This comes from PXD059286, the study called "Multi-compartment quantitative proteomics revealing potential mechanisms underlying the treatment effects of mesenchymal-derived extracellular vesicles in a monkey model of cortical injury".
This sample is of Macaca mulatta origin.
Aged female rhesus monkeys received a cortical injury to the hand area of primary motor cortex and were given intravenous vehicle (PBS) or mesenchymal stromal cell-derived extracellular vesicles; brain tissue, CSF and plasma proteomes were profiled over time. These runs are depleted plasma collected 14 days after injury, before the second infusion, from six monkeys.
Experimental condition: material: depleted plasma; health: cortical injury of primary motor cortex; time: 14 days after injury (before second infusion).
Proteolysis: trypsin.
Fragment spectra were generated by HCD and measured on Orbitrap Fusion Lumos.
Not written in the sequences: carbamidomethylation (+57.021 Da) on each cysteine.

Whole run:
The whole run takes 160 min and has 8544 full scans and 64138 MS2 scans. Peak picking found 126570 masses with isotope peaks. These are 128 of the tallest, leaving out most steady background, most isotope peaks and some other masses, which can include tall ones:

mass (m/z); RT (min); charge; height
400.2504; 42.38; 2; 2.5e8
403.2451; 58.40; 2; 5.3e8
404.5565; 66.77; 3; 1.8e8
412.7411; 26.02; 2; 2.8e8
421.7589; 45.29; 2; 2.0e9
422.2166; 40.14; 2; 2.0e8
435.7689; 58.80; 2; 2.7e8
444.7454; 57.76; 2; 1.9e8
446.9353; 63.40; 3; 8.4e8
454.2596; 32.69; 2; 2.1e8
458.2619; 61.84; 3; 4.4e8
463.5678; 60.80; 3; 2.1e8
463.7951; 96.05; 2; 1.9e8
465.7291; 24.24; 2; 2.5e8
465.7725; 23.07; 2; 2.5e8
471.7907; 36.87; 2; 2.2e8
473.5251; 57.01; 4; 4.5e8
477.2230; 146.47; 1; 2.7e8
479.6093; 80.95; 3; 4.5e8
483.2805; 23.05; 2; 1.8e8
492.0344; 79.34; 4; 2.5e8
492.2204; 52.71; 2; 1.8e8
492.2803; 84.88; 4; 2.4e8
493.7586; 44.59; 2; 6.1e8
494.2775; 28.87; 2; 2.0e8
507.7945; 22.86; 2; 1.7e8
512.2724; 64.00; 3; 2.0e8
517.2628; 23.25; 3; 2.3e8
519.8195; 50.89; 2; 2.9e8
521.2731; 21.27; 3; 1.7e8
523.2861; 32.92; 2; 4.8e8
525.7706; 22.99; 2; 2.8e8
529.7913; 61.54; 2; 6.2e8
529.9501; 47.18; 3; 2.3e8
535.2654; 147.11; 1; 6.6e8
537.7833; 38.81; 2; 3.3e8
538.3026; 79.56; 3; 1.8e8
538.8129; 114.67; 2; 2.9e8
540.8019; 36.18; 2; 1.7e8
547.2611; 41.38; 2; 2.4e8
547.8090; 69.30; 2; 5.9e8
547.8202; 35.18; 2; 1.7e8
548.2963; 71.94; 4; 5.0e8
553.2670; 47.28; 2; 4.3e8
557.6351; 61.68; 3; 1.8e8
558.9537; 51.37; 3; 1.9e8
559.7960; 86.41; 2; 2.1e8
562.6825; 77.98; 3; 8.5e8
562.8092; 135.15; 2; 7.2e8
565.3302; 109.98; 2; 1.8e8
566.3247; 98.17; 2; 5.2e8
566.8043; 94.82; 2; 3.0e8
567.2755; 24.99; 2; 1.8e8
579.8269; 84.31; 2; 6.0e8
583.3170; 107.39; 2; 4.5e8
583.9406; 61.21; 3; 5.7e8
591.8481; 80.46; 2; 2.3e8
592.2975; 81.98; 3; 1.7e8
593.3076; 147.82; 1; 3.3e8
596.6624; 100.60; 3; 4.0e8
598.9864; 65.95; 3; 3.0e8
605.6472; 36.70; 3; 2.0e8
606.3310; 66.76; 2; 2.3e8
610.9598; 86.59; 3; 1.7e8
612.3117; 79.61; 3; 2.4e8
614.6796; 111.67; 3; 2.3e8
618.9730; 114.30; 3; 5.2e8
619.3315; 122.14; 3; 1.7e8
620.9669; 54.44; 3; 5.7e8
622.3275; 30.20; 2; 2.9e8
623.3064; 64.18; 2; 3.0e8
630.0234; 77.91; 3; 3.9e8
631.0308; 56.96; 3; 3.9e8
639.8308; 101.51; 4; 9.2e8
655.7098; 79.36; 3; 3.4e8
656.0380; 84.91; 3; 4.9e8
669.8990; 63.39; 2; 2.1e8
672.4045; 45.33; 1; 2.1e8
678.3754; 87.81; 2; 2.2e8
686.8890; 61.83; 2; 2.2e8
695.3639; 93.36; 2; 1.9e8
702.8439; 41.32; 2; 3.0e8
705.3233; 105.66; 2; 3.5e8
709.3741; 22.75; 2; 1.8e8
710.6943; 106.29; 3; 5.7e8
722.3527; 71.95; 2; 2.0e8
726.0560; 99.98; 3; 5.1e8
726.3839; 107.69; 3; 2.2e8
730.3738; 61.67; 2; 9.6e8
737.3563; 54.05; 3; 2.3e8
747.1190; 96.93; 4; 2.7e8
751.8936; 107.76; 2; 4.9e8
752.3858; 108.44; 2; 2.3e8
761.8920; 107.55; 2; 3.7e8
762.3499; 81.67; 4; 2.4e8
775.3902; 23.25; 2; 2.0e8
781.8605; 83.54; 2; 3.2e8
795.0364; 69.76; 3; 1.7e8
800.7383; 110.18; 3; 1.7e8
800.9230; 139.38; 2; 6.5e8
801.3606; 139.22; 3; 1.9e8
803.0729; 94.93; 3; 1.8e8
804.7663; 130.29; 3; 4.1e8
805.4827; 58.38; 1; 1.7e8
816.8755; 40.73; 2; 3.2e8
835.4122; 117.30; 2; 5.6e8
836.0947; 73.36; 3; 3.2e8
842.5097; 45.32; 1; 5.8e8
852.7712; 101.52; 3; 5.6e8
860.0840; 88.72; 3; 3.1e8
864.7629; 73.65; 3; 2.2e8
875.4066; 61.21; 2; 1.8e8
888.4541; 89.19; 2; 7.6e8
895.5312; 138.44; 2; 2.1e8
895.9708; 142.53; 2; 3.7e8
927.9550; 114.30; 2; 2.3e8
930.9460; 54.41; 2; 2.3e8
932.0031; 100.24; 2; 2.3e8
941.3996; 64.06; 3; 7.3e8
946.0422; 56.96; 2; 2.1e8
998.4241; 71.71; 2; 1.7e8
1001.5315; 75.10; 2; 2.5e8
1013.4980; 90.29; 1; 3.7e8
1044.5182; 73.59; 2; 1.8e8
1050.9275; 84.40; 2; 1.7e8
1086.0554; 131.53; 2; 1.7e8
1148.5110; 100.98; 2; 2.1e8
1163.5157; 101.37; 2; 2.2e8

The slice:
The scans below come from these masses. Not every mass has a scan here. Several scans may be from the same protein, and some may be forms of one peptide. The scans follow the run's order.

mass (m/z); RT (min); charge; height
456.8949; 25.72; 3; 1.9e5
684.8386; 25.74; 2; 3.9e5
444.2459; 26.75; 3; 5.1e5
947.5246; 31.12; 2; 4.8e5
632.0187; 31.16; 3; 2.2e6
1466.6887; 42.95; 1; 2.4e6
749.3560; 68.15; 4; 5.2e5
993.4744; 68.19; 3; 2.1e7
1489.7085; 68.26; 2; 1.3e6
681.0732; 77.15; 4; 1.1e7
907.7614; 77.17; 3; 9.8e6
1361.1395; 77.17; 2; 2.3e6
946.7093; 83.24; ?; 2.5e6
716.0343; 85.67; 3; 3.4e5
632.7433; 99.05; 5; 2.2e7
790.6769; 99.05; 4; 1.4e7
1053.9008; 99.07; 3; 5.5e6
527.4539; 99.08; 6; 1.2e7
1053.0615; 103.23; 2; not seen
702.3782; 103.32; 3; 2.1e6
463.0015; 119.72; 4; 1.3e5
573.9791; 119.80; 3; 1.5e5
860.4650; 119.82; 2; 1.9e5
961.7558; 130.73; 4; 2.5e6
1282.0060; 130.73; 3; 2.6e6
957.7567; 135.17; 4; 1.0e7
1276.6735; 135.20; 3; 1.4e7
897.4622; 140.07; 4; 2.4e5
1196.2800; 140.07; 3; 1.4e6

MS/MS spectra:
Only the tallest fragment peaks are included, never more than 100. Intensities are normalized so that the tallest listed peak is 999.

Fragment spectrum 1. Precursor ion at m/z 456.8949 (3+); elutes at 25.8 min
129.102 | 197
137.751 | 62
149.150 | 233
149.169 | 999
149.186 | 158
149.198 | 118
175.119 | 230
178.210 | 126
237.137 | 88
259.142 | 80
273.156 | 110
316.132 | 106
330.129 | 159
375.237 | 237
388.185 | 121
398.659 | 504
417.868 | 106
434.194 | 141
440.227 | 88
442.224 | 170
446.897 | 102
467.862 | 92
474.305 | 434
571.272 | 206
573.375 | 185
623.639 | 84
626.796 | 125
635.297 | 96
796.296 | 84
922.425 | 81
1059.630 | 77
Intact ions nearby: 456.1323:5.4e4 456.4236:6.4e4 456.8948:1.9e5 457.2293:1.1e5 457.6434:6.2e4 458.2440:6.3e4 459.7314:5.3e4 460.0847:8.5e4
Sequence: VHASPEHVVVTR with a calcium ion in place of two protons (+37.947 Da); the site is not settled
Probability: 0.90
Ion assignments: [(398.659, "b7++"), (474.305, "y4"), (375.237, "y3"), (175.119, "y1"), (573.375, "y5"), (330.129, "b6++"), (626.796, "y11-NH3++"), (237.137, "b2"), (259.142, "y2-NH3")]

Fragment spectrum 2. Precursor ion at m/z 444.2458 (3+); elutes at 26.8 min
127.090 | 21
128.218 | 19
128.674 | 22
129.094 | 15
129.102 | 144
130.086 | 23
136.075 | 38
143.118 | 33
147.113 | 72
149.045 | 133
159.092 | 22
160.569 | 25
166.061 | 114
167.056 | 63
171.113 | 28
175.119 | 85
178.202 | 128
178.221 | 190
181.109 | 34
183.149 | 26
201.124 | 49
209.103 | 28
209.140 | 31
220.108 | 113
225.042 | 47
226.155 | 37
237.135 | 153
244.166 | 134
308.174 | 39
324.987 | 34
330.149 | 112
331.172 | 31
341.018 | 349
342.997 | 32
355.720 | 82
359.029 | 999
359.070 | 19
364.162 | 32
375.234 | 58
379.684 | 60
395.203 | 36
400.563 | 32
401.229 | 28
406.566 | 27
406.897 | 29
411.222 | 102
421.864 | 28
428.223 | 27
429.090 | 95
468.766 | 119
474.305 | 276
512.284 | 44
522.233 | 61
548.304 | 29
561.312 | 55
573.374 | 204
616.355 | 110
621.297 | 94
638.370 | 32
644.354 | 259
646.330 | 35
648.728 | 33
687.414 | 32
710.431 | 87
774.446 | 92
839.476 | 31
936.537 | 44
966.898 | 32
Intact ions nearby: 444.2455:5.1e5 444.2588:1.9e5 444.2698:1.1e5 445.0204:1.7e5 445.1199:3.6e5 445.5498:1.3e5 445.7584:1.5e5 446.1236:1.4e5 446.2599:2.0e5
Against scan 1, the neutral mass is about 37.95 Da lighter. Shared peaks include that scan's b2, y1, y3, y4 and y5. Moved by the same mass, divided by the ion's charge: scan 1's b7++ to 379.684.
Sequence: VHASPEHVVVTR
Probability: 0.99
Ion assignments: [(474.305, "y4"), (573.374, "y5"), (237.135, "b2"), (468.766, "y8++"), (411.222, "y11+++"), (621.297, "b6"), (710.431, "y6"), (175.119, "y1"), (355.720, "y6++"), (379.684, "b7++"), (375.234, "y3"), (512.284, "y9++"), (936.537, "y8"), (308.174, "b3"), (395.203, "b4"), (364.162, "int. PEH"), (839.476, "y7"), (209.140, "a2")]

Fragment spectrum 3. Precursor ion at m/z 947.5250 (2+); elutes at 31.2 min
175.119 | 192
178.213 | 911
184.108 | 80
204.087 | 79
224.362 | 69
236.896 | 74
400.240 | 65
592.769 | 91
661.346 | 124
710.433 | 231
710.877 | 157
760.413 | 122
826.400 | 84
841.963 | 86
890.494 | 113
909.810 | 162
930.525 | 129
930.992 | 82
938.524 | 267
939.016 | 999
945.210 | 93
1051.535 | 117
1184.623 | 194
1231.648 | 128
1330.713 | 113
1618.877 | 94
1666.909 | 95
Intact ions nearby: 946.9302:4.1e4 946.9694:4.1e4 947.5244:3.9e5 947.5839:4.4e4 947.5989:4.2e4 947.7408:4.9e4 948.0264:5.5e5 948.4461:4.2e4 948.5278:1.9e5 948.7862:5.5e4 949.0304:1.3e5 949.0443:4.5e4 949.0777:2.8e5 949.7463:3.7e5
Relative to scan 2, this peptide measures about 563.32 Da heavier. Shared peaks include that scan's y1 and y6. Moved by the same mass, divided by the ion's charge: that scan's b6 to 1184.623 (b11 here), b7++ to 661.346 (b12++ here).
Sequence: NPPVRVHASPEHVVVTR
Probability: 0.99
Ion assignments: [(939.016, "precursor-NH3++"), (938.524, "precursor-H2O++"), (710.433, "y6"), (1184.623, "b11"), (175.119, "y1"), (710.877, "b13++"), (1231.648, "y11"), (661.346, "b12++"), (760.413, "b14++"), (1330.713, "y12"), (890.494, "y16++"), (1618.877, "b15"), (841.963, "y15++"), (184.108, "a2")]

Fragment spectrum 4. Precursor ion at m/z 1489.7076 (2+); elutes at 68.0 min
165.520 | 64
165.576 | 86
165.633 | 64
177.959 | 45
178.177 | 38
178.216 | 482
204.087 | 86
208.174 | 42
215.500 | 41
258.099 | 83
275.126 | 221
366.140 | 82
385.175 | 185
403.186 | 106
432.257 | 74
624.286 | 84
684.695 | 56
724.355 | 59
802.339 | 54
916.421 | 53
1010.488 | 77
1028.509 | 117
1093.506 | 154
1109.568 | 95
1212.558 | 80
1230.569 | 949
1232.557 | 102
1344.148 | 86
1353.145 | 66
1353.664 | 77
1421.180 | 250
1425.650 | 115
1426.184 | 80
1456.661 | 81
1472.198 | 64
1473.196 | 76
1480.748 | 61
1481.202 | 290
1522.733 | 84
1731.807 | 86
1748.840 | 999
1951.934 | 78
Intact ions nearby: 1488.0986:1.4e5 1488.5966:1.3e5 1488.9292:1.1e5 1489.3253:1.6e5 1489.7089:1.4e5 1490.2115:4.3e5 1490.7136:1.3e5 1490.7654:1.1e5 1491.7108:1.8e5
Sequence: HHQGPMNLLSDPEQGVEVTGQYEREK
Probability: 0.90
Ion assignments: [(1748.840, "y15"), (1230.569, "b11"), (1481.202, "precursor-NH3++"), (1421.180, "y25++"), (275.126, "b2"), (385.175, "b3-H2O"), (1028.509, "b9"), (403.186, "b3"), (1109.568, "y9"), (1344.148, "y24-NH3++"), (1731.807, "y15-NH3"), (1522.733, "y13"), (1456.661, "b13"), (1212.558, "b11-H2O"), (1010.488, "y8"), (432.257, "y3"), (724.355, "y5"), (802.339, "b7")]

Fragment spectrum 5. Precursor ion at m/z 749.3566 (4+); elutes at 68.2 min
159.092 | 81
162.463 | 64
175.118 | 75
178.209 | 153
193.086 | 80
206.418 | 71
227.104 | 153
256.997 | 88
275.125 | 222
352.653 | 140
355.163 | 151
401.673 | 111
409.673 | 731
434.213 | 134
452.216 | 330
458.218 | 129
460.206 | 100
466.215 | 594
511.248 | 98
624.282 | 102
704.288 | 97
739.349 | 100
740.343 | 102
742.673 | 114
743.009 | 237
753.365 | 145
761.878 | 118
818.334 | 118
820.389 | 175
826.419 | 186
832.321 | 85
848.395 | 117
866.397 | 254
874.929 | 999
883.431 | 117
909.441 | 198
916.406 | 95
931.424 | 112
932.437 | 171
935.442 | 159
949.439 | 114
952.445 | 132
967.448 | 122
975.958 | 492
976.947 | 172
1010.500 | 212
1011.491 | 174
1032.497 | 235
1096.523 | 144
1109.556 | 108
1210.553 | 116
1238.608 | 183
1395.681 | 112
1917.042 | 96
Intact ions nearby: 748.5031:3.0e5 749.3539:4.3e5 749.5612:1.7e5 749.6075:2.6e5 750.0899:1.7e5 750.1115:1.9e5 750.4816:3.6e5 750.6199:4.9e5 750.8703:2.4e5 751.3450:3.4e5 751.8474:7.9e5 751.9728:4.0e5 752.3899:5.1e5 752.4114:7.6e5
Compared with scan 4, this peptide measures about 16.00 Da heavier. Recurring here: that scan's b2, y8 and y9. Shifted by that mass: that scan's b7 to 818.334.
Sequence: HHQGPM(+15.99)NLLSDPEQGVEVTGQYEREK
Probability: 0.99
Ion assignments: [(874.929, "y15++"), (409.673, "b7++"), (466.215, "b8++"), (975.958, "y17++"), (866.397, "y15-NH3++"), (1032.497, "y18++"), (275.125, "b2"), (1010.500, "y8"), (909.441, "y7"), (1238.608, "y10"), (932.437, "y16++"), (227.104, "int. PE"), (355.163, "int. PEQ"), (753.365, "y13-NH3++"), (352.653, "b6++"), (967.448, "y17-NH3++"), (818.334, "b7"), (761.878, "y13++"), (1210.553, "y21-H2O++"), (931.424, "b8"), (1109.556, "y9"), (460.206, "b4"), (704.288, "b6")]

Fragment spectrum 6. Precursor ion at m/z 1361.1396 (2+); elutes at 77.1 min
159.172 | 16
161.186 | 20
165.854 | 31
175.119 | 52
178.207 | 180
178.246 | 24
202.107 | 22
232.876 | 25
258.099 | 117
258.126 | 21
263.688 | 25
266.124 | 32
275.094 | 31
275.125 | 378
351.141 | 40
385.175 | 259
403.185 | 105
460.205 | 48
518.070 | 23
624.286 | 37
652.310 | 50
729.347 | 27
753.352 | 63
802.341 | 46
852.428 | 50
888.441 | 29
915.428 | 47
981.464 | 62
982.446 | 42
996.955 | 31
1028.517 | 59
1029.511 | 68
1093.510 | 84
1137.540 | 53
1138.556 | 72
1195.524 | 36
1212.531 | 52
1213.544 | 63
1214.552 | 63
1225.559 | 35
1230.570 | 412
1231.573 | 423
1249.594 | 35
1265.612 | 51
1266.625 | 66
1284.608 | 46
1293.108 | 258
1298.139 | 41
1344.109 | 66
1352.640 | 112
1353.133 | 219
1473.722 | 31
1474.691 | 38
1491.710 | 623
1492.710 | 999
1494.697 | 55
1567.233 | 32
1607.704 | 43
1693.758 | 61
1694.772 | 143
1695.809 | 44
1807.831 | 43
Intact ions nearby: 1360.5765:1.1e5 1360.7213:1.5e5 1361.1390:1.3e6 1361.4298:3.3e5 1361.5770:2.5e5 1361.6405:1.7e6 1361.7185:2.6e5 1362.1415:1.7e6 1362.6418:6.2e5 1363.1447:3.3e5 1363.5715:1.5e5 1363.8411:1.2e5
Relative to scan 4, the neutral mass is about 257.14 Da lighter. Shared peaks include scan 4's b2, b3, b7, b9 and b11. Shifted by that mass: scan 4's y3 to 175.119 (y1 here), y8 to 753.352 (y6 here), y9 to 852.428 (y7 here), y13 to 1265.612 (y11 here), y15 to 1491.710 (y13 here).
Sequence: HHQGPMNLLSDPEQGVEVTGQYER
Probability: 0.99
Ion assignments: [(1492.710, "y13 isotope"), (1491.710, "y13"), (1231.573, "b11 isotope"), (1230.570, "b11"), (275.125, "b2"), (385.175, "b3-H2O"), (403.185, "b3"), (1266.625, "y11 isotope"), (1214.552, "b11-NH3 isotope"), (1213.544, "b11-NH3"), (753.352, "y6"), (981.464, "y8"), (1693.758, "y15"), (1028.517, "b9"), (175.119, "y1"), (1265.612, "y11"), (852.428, "y7"), (652.310, "y5"), (460.205, "b4"), (915.428, "b8"), (802.341, "b7"), (1474.691, "y13-NH3"), (266.124, "int. HQ")]

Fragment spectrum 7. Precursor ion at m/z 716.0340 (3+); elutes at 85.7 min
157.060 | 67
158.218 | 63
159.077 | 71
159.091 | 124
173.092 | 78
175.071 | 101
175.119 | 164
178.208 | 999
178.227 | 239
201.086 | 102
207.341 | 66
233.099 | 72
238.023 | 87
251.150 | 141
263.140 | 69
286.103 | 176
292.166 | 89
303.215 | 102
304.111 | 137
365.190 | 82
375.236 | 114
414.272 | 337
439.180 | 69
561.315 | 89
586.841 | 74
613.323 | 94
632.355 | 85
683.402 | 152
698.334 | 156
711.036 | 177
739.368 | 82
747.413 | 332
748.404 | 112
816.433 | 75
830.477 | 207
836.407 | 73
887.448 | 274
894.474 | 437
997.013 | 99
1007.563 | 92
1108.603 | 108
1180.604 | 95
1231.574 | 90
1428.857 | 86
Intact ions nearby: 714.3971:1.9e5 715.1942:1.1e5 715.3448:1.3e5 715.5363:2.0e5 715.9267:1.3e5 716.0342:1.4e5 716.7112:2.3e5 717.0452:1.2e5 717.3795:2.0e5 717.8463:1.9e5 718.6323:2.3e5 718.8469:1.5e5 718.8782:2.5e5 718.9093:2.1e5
Sequence: SSEYKWKETLFSVM(+15.99)PGLK
Probability: 0.90
Ion assignments: [(894.474, "y8"), (414.272, "y4"), (747.413, "y7"), (830.477, "y8-CH4SO"), (286.103, "b3-H2O"), (304.111, "b3"), (159.091, "immonium W"), (1108.603, "y10"), (175.071, "b2"), (1007.563, "y9"), (561.315, "y5"), (157.060, "b2-H2O")]

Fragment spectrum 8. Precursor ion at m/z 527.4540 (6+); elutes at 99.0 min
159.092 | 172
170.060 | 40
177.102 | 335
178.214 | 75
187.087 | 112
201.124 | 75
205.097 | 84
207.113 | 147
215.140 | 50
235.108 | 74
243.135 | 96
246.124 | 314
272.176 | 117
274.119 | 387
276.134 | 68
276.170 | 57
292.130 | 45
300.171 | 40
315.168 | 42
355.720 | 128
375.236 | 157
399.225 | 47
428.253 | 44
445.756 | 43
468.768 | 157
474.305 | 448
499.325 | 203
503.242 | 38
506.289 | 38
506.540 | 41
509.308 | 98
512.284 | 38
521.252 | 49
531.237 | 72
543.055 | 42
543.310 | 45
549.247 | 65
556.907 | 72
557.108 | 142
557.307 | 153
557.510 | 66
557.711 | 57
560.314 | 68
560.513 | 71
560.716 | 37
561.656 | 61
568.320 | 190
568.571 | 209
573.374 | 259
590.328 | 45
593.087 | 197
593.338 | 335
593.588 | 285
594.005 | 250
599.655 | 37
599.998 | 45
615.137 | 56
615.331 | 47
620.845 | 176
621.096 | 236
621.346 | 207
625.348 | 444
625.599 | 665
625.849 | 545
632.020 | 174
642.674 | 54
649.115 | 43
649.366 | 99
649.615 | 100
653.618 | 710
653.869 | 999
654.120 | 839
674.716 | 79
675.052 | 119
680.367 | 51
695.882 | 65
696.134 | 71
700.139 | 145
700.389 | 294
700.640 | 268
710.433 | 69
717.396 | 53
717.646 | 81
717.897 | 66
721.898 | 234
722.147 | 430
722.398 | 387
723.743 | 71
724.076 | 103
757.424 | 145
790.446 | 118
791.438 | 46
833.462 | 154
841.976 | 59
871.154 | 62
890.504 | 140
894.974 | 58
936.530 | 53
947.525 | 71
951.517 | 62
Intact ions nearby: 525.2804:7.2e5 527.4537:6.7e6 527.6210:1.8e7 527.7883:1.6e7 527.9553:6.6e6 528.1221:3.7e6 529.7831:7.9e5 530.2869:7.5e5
Against scan 3, this peptide measures about 1265.64 Da heavier. The peaks in common include scan 3's y6, y15++ and y16++.
Sequence: AGFSWIEVTFKNPPVRVHASPEHVVVTR
Probability: 0.99
Ion assignments: [(474.305, "y4"), (274.119, "int. GFS-H2O"), (573.374, "y5"), (594.005, "y16+++"), (632.020, "y17+++"), (159.092, "immonium W"), (375.236, "y3"), (468.768, "y8++"), (833.462, "y22+++"), (757.424, "y20+++"), (890.504, "y16++"), (355.720, "y6++"), (675.052, "y18+++ isotope"), (790.446, "y21+++"), (724.076, "y19+++ isotope"), (674.716, "y18+++"), (531.237, "b5-H2O"), (947.525, "y17++"), (723.743, "y19+++"), (710.433, "y6"), (276.134, "b3"), (549.247, "b5"), (871.154, "y23+++"), (561.656, "y15+++"), (841.976, "y15++"), (276.170, "y2"), (936.530, "y8"), (521.252, "a5"), (292.130, "int. GFS"), (512.284, "y9++")]

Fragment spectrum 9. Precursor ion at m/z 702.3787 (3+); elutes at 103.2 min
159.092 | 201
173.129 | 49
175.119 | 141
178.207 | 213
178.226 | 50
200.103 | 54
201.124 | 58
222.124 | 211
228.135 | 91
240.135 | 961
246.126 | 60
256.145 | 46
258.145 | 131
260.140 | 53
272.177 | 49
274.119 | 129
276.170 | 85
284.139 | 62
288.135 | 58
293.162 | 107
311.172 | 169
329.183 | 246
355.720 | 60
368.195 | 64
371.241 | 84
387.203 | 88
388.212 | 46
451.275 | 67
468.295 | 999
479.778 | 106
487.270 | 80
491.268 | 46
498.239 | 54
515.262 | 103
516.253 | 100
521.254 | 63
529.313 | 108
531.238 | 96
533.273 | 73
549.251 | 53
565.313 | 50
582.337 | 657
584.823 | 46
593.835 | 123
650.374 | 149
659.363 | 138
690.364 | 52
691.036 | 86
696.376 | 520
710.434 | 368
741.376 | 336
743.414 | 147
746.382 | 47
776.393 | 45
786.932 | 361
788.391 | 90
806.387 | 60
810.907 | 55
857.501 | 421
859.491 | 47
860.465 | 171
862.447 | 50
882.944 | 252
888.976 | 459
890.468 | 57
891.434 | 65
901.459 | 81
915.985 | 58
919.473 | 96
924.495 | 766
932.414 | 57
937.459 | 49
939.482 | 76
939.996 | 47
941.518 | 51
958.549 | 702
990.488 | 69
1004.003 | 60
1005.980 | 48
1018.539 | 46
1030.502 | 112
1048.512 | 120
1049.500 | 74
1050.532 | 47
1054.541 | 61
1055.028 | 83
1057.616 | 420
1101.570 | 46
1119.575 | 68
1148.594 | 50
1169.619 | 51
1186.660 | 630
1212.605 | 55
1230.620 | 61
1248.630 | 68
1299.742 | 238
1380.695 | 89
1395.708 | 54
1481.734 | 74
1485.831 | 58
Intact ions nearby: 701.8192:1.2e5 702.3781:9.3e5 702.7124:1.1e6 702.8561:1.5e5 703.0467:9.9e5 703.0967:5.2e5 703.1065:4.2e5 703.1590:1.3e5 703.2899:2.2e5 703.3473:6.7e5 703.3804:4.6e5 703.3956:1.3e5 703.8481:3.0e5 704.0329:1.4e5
Sequence: EKAGFSWIEVTFKNPPVR
Probability: 0.99
Ion assignments: [(468.295, "y4"), (240.135, "b2-H2O"), (924.495, "y16++"), (958.549, "y8"), (582.337, "y5"), (1186.660, "y10"), (696.376, "precursor-H2O+++"), (888.976, "y15++"), (857.501, "y7"), (1057.616, "y9"), (710.434, "y6"), (786.932, "y13++"), (329.183, "b3"), (1299.742, "y11"), (159.092, "immonium W"), (860.465, "y14++"), (311.172, "b3-H2O"), (650.374, "y11++"), (743.414, "y12++"), (175.119, "y1"), (659.363, "y17+++"), (258.145, "b2"), (274.119, "int. SW"), (593.835, "y10++"), (1048.512, "b9"), (1030.502, "b9-H2O"), (529.313, "y9++"), (479.778, "y8++"), (515.262, "b5-H2O"), (919.473, "b8"), (387.203, "int. SWI"), (276.170, "int. FK"), (371.241, "y3"), (901.459, "b8-H2O"), (487.270, "int. FKNP"), (533.273, "b5"), (1248.630, "b11"), (368.195, "b4-H2O"), (1230.620, "b11-H2O"), (246.126, "int. SW-CO"), (355.720, "y6++"), (806.387, "b7"), (1485.831, "y12"), (915.985, "y16-NH3++"), (201.124, "int. VT"), (810.907, "b14-NH3++"), (1395.708, "b12"), (941.518, "y8-NH3"), (565.313, "y5-NH3"), (173.129, "int. VT-CO"), (584.823, "y10-H2O++")]

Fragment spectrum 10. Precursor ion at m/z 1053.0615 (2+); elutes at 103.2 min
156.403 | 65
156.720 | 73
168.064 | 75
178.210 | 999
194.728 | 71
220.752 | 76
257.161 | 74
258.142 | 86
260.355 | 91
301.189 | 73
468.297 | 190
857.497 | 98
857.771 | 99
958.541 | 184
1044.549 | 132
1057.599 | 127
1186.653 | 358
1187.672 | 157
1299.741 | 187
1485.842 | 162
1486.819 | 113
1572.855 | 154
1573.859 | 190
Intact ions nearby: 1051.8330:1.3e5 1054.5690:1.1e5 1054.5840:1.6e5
Same neutral mass as scan 9, in a different charge state and at about the same time. The peaks in common include that scan's b2, y4, y7, y8, y9, y10, y11 and y12.
Sequence: EKAGFSWIEVTFKNPPVR
Probability: 0.99
Ion assignments: [(1186.653, "y10"), (468.297, "y4"), (1573.859, "y13 isotope"), (1299.741, "y11"), (958.541, "y8"), (1485.842, "y12"), (1572.855, "y13"), (1044.549, "precursor-NH3++"), (1057.599, "y9"), (857.497, "y7"), (258.142, "b2"), (257.161, "y2-NH3"), (301.189, "a3")]

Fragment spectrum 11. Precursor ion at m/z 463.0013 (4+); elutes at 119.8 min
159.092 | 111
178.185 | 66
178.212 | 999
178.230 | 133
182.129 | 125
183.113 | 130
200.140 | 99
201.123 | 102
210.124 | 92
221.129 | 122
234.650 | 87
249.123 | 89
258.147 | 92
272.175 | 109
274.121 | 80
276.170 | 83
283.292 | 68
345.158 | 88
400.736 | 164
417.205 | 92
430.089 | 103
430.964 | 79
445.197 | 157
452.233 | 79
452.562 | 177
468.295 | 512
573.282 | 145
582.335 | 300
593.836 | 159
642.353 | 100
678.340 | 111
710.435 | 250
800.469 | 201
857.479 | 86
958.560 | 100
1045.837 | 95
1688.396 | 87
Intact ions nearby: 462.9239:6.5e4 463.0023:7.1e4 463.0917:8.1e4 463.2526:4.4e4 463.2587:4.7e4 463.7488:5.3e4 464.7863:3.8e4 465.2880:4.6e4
Sequence: AGFSWIEVTFKNPPVR selected as M+1
Probability: 0.90
Ion assignments: [(468.295, "y4"), (582.335, "y5"), (710.435, "y6"), (593.836, "y10++"), (159.092, "immonium W"), (958.560, "y8"), (345.158, "b4-H2O"), (234.650, "y4++")]

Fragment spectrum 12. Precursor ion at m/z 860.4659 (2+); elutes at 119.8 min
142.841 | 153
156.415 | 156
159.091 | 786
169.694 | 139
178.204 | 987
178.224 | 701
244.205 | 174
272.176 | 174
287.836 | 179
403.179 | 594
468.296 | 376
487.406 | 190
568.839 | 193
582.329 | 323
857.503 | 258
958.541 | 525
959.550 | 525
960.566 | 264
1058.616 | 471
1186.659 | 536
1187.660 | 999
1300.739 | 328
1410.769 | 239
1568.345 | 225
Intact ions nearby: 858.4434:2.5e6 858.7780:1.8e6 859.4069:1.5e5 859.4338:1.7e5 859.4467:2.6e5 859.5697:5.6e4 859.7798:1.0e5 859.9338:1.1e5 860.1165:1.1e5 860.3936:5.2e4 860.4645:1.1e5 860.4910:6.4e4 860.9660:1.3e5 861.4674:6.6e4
Compared with scan 10, the neutral mass is about 385.19 Da lighter. The peaks in common include that scan's y4, y7, y8 and y10.
Sequence: FSWIEVTFKNPPVR
Probability: 0.90
Ion assignments: [(159.091, "immonium W"), (403.179, "b3-H2O"), (1186.659, "y10"), (959.550, "y8 isotope"), (958.541, "y8"), (468.296, "y4"), (582.329, "y5"), (857.503, "y7")]

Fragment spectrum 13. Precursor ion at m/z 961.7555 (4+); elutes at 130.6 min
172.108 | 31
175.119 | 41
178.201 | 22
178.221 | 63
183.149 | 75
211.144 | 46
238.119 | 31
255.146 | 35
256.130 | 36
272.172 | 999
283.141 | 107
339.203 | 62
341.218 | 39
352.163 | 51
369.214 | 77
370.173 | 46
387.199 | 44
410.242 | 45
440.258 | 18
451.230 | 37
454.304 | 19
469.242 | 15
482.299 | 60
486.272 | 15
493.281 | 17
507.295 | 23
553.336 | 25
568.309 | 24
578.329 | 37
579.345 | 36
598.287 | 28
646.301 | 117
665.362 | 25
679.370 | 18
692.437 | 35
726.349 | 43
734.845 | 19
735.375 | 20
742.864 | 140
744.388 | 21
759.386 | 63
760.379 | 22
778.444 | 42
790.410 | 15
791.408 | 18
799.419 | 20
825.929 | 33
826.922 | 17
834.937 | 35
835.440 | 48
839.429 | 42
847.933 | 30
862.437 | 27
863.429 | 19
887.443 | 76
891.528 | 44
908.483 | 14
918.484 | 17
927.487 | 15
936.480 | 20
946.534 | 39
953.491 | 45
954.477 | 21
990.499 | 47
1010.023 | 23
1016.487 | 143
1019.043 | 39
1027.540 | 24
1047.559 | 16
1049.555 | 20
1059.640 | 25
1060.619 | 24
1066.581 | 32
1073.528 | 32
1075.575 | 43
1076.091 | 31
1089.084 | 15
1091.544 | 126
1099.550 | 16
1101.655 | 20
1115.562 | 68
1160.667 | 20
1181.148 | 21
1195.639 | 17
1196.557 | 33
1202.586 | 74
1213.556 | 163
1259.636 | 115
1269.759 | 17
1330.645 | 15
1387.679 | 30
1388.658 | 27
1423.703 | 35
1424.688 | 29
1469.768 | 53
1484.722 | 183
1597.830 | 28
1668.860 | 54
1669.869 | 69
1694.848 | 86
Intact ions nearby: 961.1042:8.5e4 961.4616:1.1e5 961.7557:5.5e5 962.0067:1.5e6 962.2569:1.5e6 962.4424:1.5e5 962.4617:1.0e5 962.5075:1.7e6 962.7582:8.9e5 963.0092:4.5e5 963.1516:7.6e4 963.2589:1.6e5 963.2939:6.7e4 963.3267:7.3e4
Sequence: IKEATM(+15.99)TAQTPAPIQAPSAILPLPGQSVEQLCVDPR
Probability: 0.99
Ion assignments: [(272.172, "y2"), (1484.722, "y13"), (1016.487, "y8"), (742.864, "y13++"), (1091.544, "b10"), (646.301, "y5"), (1259.636, "b12"), (283.141, "int. PGQ"), (1694.848, "y15"), (369.214, "int. PSAI"), (887.443, "y7"), (183.149, "int. PI-CO"), (1202.586, "y10"), (1669.869, "b16 isotope"), (1115.562, "y9"), (759.386, "y6"), (339.203, "int. PIQ"), (482.299, "int. PSAIL"), (1668.860, "b16"), (1469.768, "b14"), (835.440, "b16++ isotope"), (990.499, "b9"), (211.144, "int. PI"), (370.173, "y3-NH3"), (410.242, "int. APIQ"), (953.491, "b19-H2O++"), (387.199, "y3"), (1075.575, "b21++"), (175.119, "y1"), (1019.043, "b20++"), (578.329, "int. PAPIQA"), (256.130, "int. APS"), (834.937, "b16++"), (255.146, "y2-NH3"), (825.929, "b16-H2O++"), (1066.581, "b21-H2O++"), (1073.528, "b10-H2O"), (238.119, "int. APS-H2O"), (847.933, "y15++"), (1387.679, "y12"), (598.287, "int. PGQSVE"), (1597.830, "b15"), (862.437, "b8"), (1027.540, "b10-CH4SO"), (507.295, "int. PAPIQ"), (799.419, "b15++"), (791.408, "b7"), (1195.639, "b12-CH4SO"), (493.281, "int. PLPGQ"), (469.242, "y4-NH3"), (1330.645, "y11"), (790.410, "b15-H2O++"), (486.272, "y4")]

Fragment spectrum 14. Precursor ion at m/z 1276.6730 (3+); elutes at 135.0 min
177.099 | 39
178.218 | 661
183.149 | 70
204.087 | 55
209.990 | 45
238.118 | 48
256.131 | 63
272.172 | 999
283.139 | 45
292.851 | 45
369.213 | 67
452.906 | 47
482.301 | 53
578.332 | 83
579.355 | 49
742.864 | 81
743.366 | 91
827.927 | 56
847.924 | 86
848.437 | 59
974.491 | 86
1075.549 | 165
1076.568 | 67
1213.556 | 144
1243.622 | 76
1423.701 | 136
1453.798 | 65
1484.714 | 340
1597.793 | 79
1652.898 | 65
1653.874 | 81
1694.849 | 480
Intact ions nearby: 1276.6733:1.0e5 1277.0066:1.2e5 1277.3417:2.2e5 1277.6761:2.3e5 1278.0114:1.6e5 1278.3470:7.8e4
Compared with scan 13, the neutral mass is about 16.00 Da lighter. The peaks in common include scan 13's y2, y13, y13++, y15 and y15++. Moved by the same mass: scan 13's b9 to 974.491, b10 to 1075.549, b12 to 1243.622, b14 to 1453.798, b16 to 1652.898.
Sequence: IKEATMTAQTPAPIQAPSAILPLPGQSVEQLCVDPR
Probability: 0.90
Ion assignments: [(272.172, "y2"), (1694.849, "y15"), (1484.714, "y13"), (1075.549, "b10"), (743.366, "y13++ isotope"), (847.924, "y15++"), (974.491, "b9"), (578.332, "int. PAPIQA"), (742.864, "y13++"), (1597.793, "y14"), (1243.622, "b12"), (369.213, "int. PSAI"), (1652.898, "b16"), (1453.798, "b14"), (256.131, "int. APS"), (238.118, "int. APS-H2O"), (283.139, "int. PGQ")]

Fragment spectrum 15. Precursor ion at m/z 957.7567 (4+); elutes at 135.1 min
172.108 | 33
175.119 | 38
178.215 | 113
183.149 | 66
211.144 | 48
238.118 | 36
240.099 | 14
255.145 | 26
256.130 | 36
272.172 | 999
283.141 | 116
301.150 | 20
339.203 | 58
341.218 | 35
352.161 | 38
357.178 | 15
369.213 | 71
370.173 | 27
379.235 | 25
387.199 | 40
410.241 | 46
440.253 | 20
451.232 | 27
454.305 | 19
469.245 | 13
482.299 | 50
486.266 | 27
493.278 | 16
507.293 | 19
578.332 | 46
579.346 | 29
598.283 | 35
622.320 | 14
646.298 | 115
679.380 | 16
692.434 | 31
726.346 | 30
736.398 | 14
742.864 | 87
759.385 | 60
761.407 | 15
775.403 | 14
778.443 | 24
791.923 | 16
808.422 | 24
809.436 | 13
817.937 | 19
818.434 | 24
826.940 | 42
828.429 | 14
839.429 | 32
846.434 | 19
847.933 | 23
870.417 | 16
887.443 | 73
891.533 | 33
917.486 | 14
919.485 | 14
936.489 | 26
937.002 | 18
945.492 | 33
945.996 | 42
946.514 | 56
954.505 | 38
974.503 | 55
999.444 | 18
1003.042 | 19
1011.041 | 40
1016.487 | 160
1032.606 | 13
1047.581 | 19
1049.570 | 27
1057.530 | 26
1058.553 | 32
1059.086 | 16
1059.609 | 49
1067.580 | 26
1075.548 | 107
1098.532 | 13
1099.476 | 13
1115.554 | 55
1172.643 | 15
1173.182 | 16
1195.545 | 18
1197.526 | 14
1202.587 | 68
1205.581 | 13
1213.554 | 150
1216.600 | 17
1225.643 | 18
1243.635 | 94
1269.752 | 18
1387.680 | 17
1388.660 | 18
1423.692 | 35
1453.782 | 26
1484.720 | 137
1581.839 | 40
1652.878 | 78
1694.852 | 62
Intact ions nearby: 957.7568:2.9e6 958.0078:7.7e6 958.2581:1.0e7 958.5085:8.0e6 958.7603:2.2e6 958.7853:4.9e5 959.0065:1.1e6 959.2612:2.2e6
The same neutral mass as scan 14, in a different charge state and at about the same time. Shared peaks include scan 14's b12, b14, b16, y2, y13, y13++, y15 and y15++.
Sequence: IKEATMTAQTPAPIQAPSAILPLPGQSVEQLCVDPR
Probability: 0.99
Ion assignments: [(272.172, "y2"), (1016.487, "y8"), (1484.720, "y13"), (283.141, "int. PGQ"), (646.298, "y5"), (1075.548, "b10"), (1243.635, "b12"), (742.864, "y13++"), (1652.878, "b16"), (887.443, "y7"), (369.213, "int. PSAI"), (1202.587, "y10"), (183.149, "int. PI-CO"), (1694.852, "y15"), (759.385, "y6"), (339.203, "int. PIQ"), (1115.554, "y9"), (974.503, "b9"), (482.299, "int. PSAIL"), (211.144, "int. PI"), (410.241, "int. APIQ"), (578.332, "int. PAPIQA"), (945.996, "b19-NH3++"), (826.940, "b16++"), (1581.839, "b15"), (1011.041, "b20++"), (387.199, "y3"), (175.119, "y1"), (954.505, "b19++"), (256.130, "int. APS"), (238.118, "int. APS-H2O"), (598.283, "int. PGQSVE"), (945.492, "b19-H2O++"), (839.429, "y15-NH3++"), (370.173, "y3-NH3"), (486.266, "y4"), (255.145, "y2-NH3"), (1057.530, "b10-H2O"), (1453.782, "b14"), (1067.580, "b21++"), (379.235, "int. PAPI"), (818.434, "b16-NH3++"), (847.933, "y15++"), (301.150, "int. TAQ"), (507.293, "int. PAPIQ"), (817.937, "b16-H2O++"), (846.434, "b8"), (1225.643, "b12-H2O"), (1387.680, "y12"), (870.417, "y7-NH3"), (493.278, "int. PLPGQ"), (1059.086, "b21-NH3++"), (357.178, "int. VEQ"), (1172.643, "b23++"), (828.429, "b8-H2O"), (622.320, "b12++"), (775.403, "b7"), (1098.532, "y9-NH3"), (469.245, "y4-NH3")]

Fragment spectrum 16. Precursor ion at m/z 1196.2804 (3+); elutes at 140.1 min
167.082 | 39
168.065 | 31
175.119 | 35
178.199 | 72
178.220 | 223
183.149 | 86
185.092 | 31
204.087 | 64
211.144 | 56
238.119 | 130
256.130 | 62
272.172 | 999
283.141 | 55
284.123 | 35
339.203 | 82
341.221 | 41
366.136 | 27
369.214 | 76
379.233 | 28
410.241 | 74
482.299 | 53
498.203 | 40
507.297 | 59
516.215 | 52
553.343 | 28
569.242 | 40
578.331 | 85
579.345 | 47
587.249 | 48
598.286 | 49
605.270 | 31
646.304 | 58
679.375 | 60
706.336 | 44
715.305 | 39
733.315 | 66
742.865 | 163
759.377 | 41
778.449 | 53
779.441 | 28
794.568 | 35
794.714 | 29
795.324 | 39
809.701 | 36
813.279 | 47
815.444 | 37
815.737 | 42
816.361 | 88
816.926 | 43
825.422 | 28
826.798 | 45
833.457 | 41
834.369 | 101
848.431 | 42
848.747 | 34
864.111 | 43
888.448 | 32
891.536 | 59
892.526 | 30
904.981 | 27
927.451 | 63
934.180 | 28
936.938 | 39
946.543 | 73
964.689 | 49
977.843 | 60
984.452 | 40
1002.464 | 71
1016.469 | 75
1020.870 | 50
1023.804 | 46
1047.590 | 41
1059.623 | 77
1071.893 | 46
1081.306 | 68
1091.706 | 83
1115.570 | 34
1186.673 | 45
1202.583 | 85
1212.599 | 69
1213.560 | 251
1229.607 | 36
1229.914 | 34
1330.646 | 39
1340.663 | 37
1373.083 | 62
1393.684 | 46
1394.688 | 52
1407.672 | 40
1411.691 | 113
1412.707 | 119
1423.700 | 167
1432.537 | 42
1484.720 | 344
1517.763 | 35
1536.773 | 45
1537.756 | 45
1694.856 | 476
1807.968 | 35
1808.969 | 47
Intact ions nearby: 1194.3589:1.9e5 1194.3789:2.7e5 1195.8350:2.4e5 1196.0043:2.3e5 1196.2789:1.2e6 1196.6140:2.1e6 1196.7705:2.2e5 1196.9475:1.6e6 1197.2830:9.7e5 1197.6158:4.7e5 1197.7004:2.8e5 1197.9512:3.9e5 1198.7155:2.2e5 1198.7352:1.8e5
Against scan 14, the neutral mass is about 241.18 Da lighter. Shared peaks include that scan's y2, y13, y13++ and y15. Moved by the same mass: scan 14's b9 to 733.315 (b7 here), b10 to 834.369 (b8 here), b12 to 1002.464 (b10 here), b14 to 1212.599 (b12 here), b16 to 1411.691 (b14 here).
Sequence: EATMTAQTPAPIQAPSAILPLPGQSVEQLCVDPR
Probability: 0.99
Ion assignments: [(272.172, "y2"), (1694.856, "y15"), (1484.720, "y13"), (742.865, "y13++"), (238.119, "int. APS-H2O"), (1411.691, "b14"), (834.369, "b8"), (816.361, "b8-H2O"), (183.149, "int. PI-CO"), (1202.583, "y10"), (578.331, "int. PAPIQA"), (339.203, "int. PIQ"), (369.214, "int. PSAI"), (1016.469, "y8"), (410.241, "int. APIQ"), (1002.464, "b10"), (1212.599, "b12"), (733.315, "b7"), (256.130, "int. APS"), (507.297, "int. PAPIQ"), (646.304, "y5"), (211.144, "int. PI"), (283.141, "int. PGQ"), (482.299, "int. PSAIL"), (1394.688, "b14-NH3"), (516.215, "b5-H2O"), (598.286, "int. PGQSVE"), (587.249, "b6-H2O"), (1808.969, "y16 isotope"), (1393.684, "b14-H2O"), (759.377, "y6"), (984.452, "b10-H2O"), (715.305, "b7-H2O"), (167.082, "int. PS-H2O"), (1330.646, "y11"), (1340.663, "b13"), (175.119, "y1"), (284.123, "b3-H2O"), (1807.968, "y16"), (1115.570, "y9"), (605.270, "b6"), (185.092, "int. PS"), (379.233, "int. PAPI")]

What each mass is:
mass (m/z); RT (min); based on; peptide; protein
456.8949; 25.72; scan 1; VHASPEHVVVTR with a calcium ion in place of two protons (+37.947 Da); the site is not settled; ITIH4
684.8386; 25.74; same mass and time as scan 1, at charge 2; VHASPEHVVVTR with a calcium ion in place of two protons (+37.947 Da); the site is not settled; ITIH4
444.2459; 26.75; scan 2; VHASPEHVVVTR; ITIH4
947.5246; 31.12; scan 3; NPPVRVHASPEHVVVTR; ITIH4
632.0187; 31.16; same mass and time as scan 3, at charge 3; NPPVRVHASPEHVVVTR; ITIH4
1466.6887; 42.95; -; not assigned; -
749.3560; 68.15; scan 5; HHQGPM(+15.99)NLLSDPEQGVEVTGQYEREK; ITIH4
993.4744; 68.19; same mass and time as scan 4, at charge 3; HHQGPMNLLSDPEQGVEVTGQYEREK; ITIH4
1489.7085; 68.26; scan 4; HHQGPMNLLSDPEQGVEVTGQYEREK; ITIH4
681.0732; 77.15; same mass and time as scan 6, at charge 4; HHQGPMNLLSDPEQGVEVTGQYER; ITIH4
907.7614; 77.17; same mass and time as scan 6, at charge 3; HHQGPMNLLSDPEQGVEVTGQYER; ITIH4
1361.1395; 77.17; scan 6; HHQGPMNLLSDPEQGVEVTGQYER; ITIH4
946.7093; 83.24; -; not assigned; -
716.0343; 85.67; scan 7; SSEYKWKETLFSVM(+15.99)PGLK; ITIH4
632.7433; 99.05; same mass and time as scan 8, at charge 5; AGFSWIEVTFKNPPVRVHASPEHVVVTR; ITIH4
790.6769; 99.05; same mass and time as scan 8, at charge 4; AGFSWIEVTFKNPPVRVHASPEHVVVTR; ITIH4
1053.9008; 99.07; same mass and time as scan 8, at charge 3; AGFSWIEVTFKNPPVRVHASPEHVVVTR; ITIH4
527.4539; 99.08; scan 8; AGFSWIEVTFKNPPVRVHASPEHVVVTR; ITIH4
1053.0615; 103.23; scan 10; EKAGFSWIEVTFKNPPVR; ITIH4
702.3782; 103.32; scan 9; EKAGFSWIEVTFKNPPVR; ITIH4
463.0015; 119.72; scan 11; AGFSWIEVTFKNPPVR selected as M+1; ITIH4
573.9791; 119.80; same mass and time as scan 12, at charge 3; FSWIEVTFKNPPVR; ITIH4
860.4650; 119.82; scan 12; FSWIEVTFKNPPVR; ITIH4
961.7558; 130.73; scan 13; IKEATM(+15.99)TAQTPAPIQAPSAILPLPGQSVEQLCVDPR; ITIH4
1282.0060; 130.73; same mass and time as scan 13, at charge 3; IKEATM(+15.99)TAQTPAPIQAPSAILPLPGQSVEQLCVDPR; ITIH4
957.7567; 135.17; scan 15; IKEATMTAQTPAPIQAPSAILPLPGQSVEQLCVDPR; ITIH4
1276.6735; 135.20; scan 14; IKEATMTAQTPAPIQAPSAILPLPGQSVEQLCVDPR; ITIH4
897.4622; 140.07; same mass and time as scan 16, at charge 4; EATMTAQTPAPIQAPSAILPLPGQSVEQLCVDPR; ITIH4
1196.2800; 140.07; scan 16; EATMTAQTPAPIQAPSAILPLPGQSVEQLCVDPR; ITIH4

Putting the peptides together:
- Scans 1, 2, 3, 4, 5, 6, 7, 8, 9, 10, 11, 12, 13, 14, 15 and 16: 11 peptides of Inter-alpha-trypsin inhibitor heavy chain 4 (ITIH4, F7GAF7). These scans cover residues 712-801 and 805-822 of its 926 residues.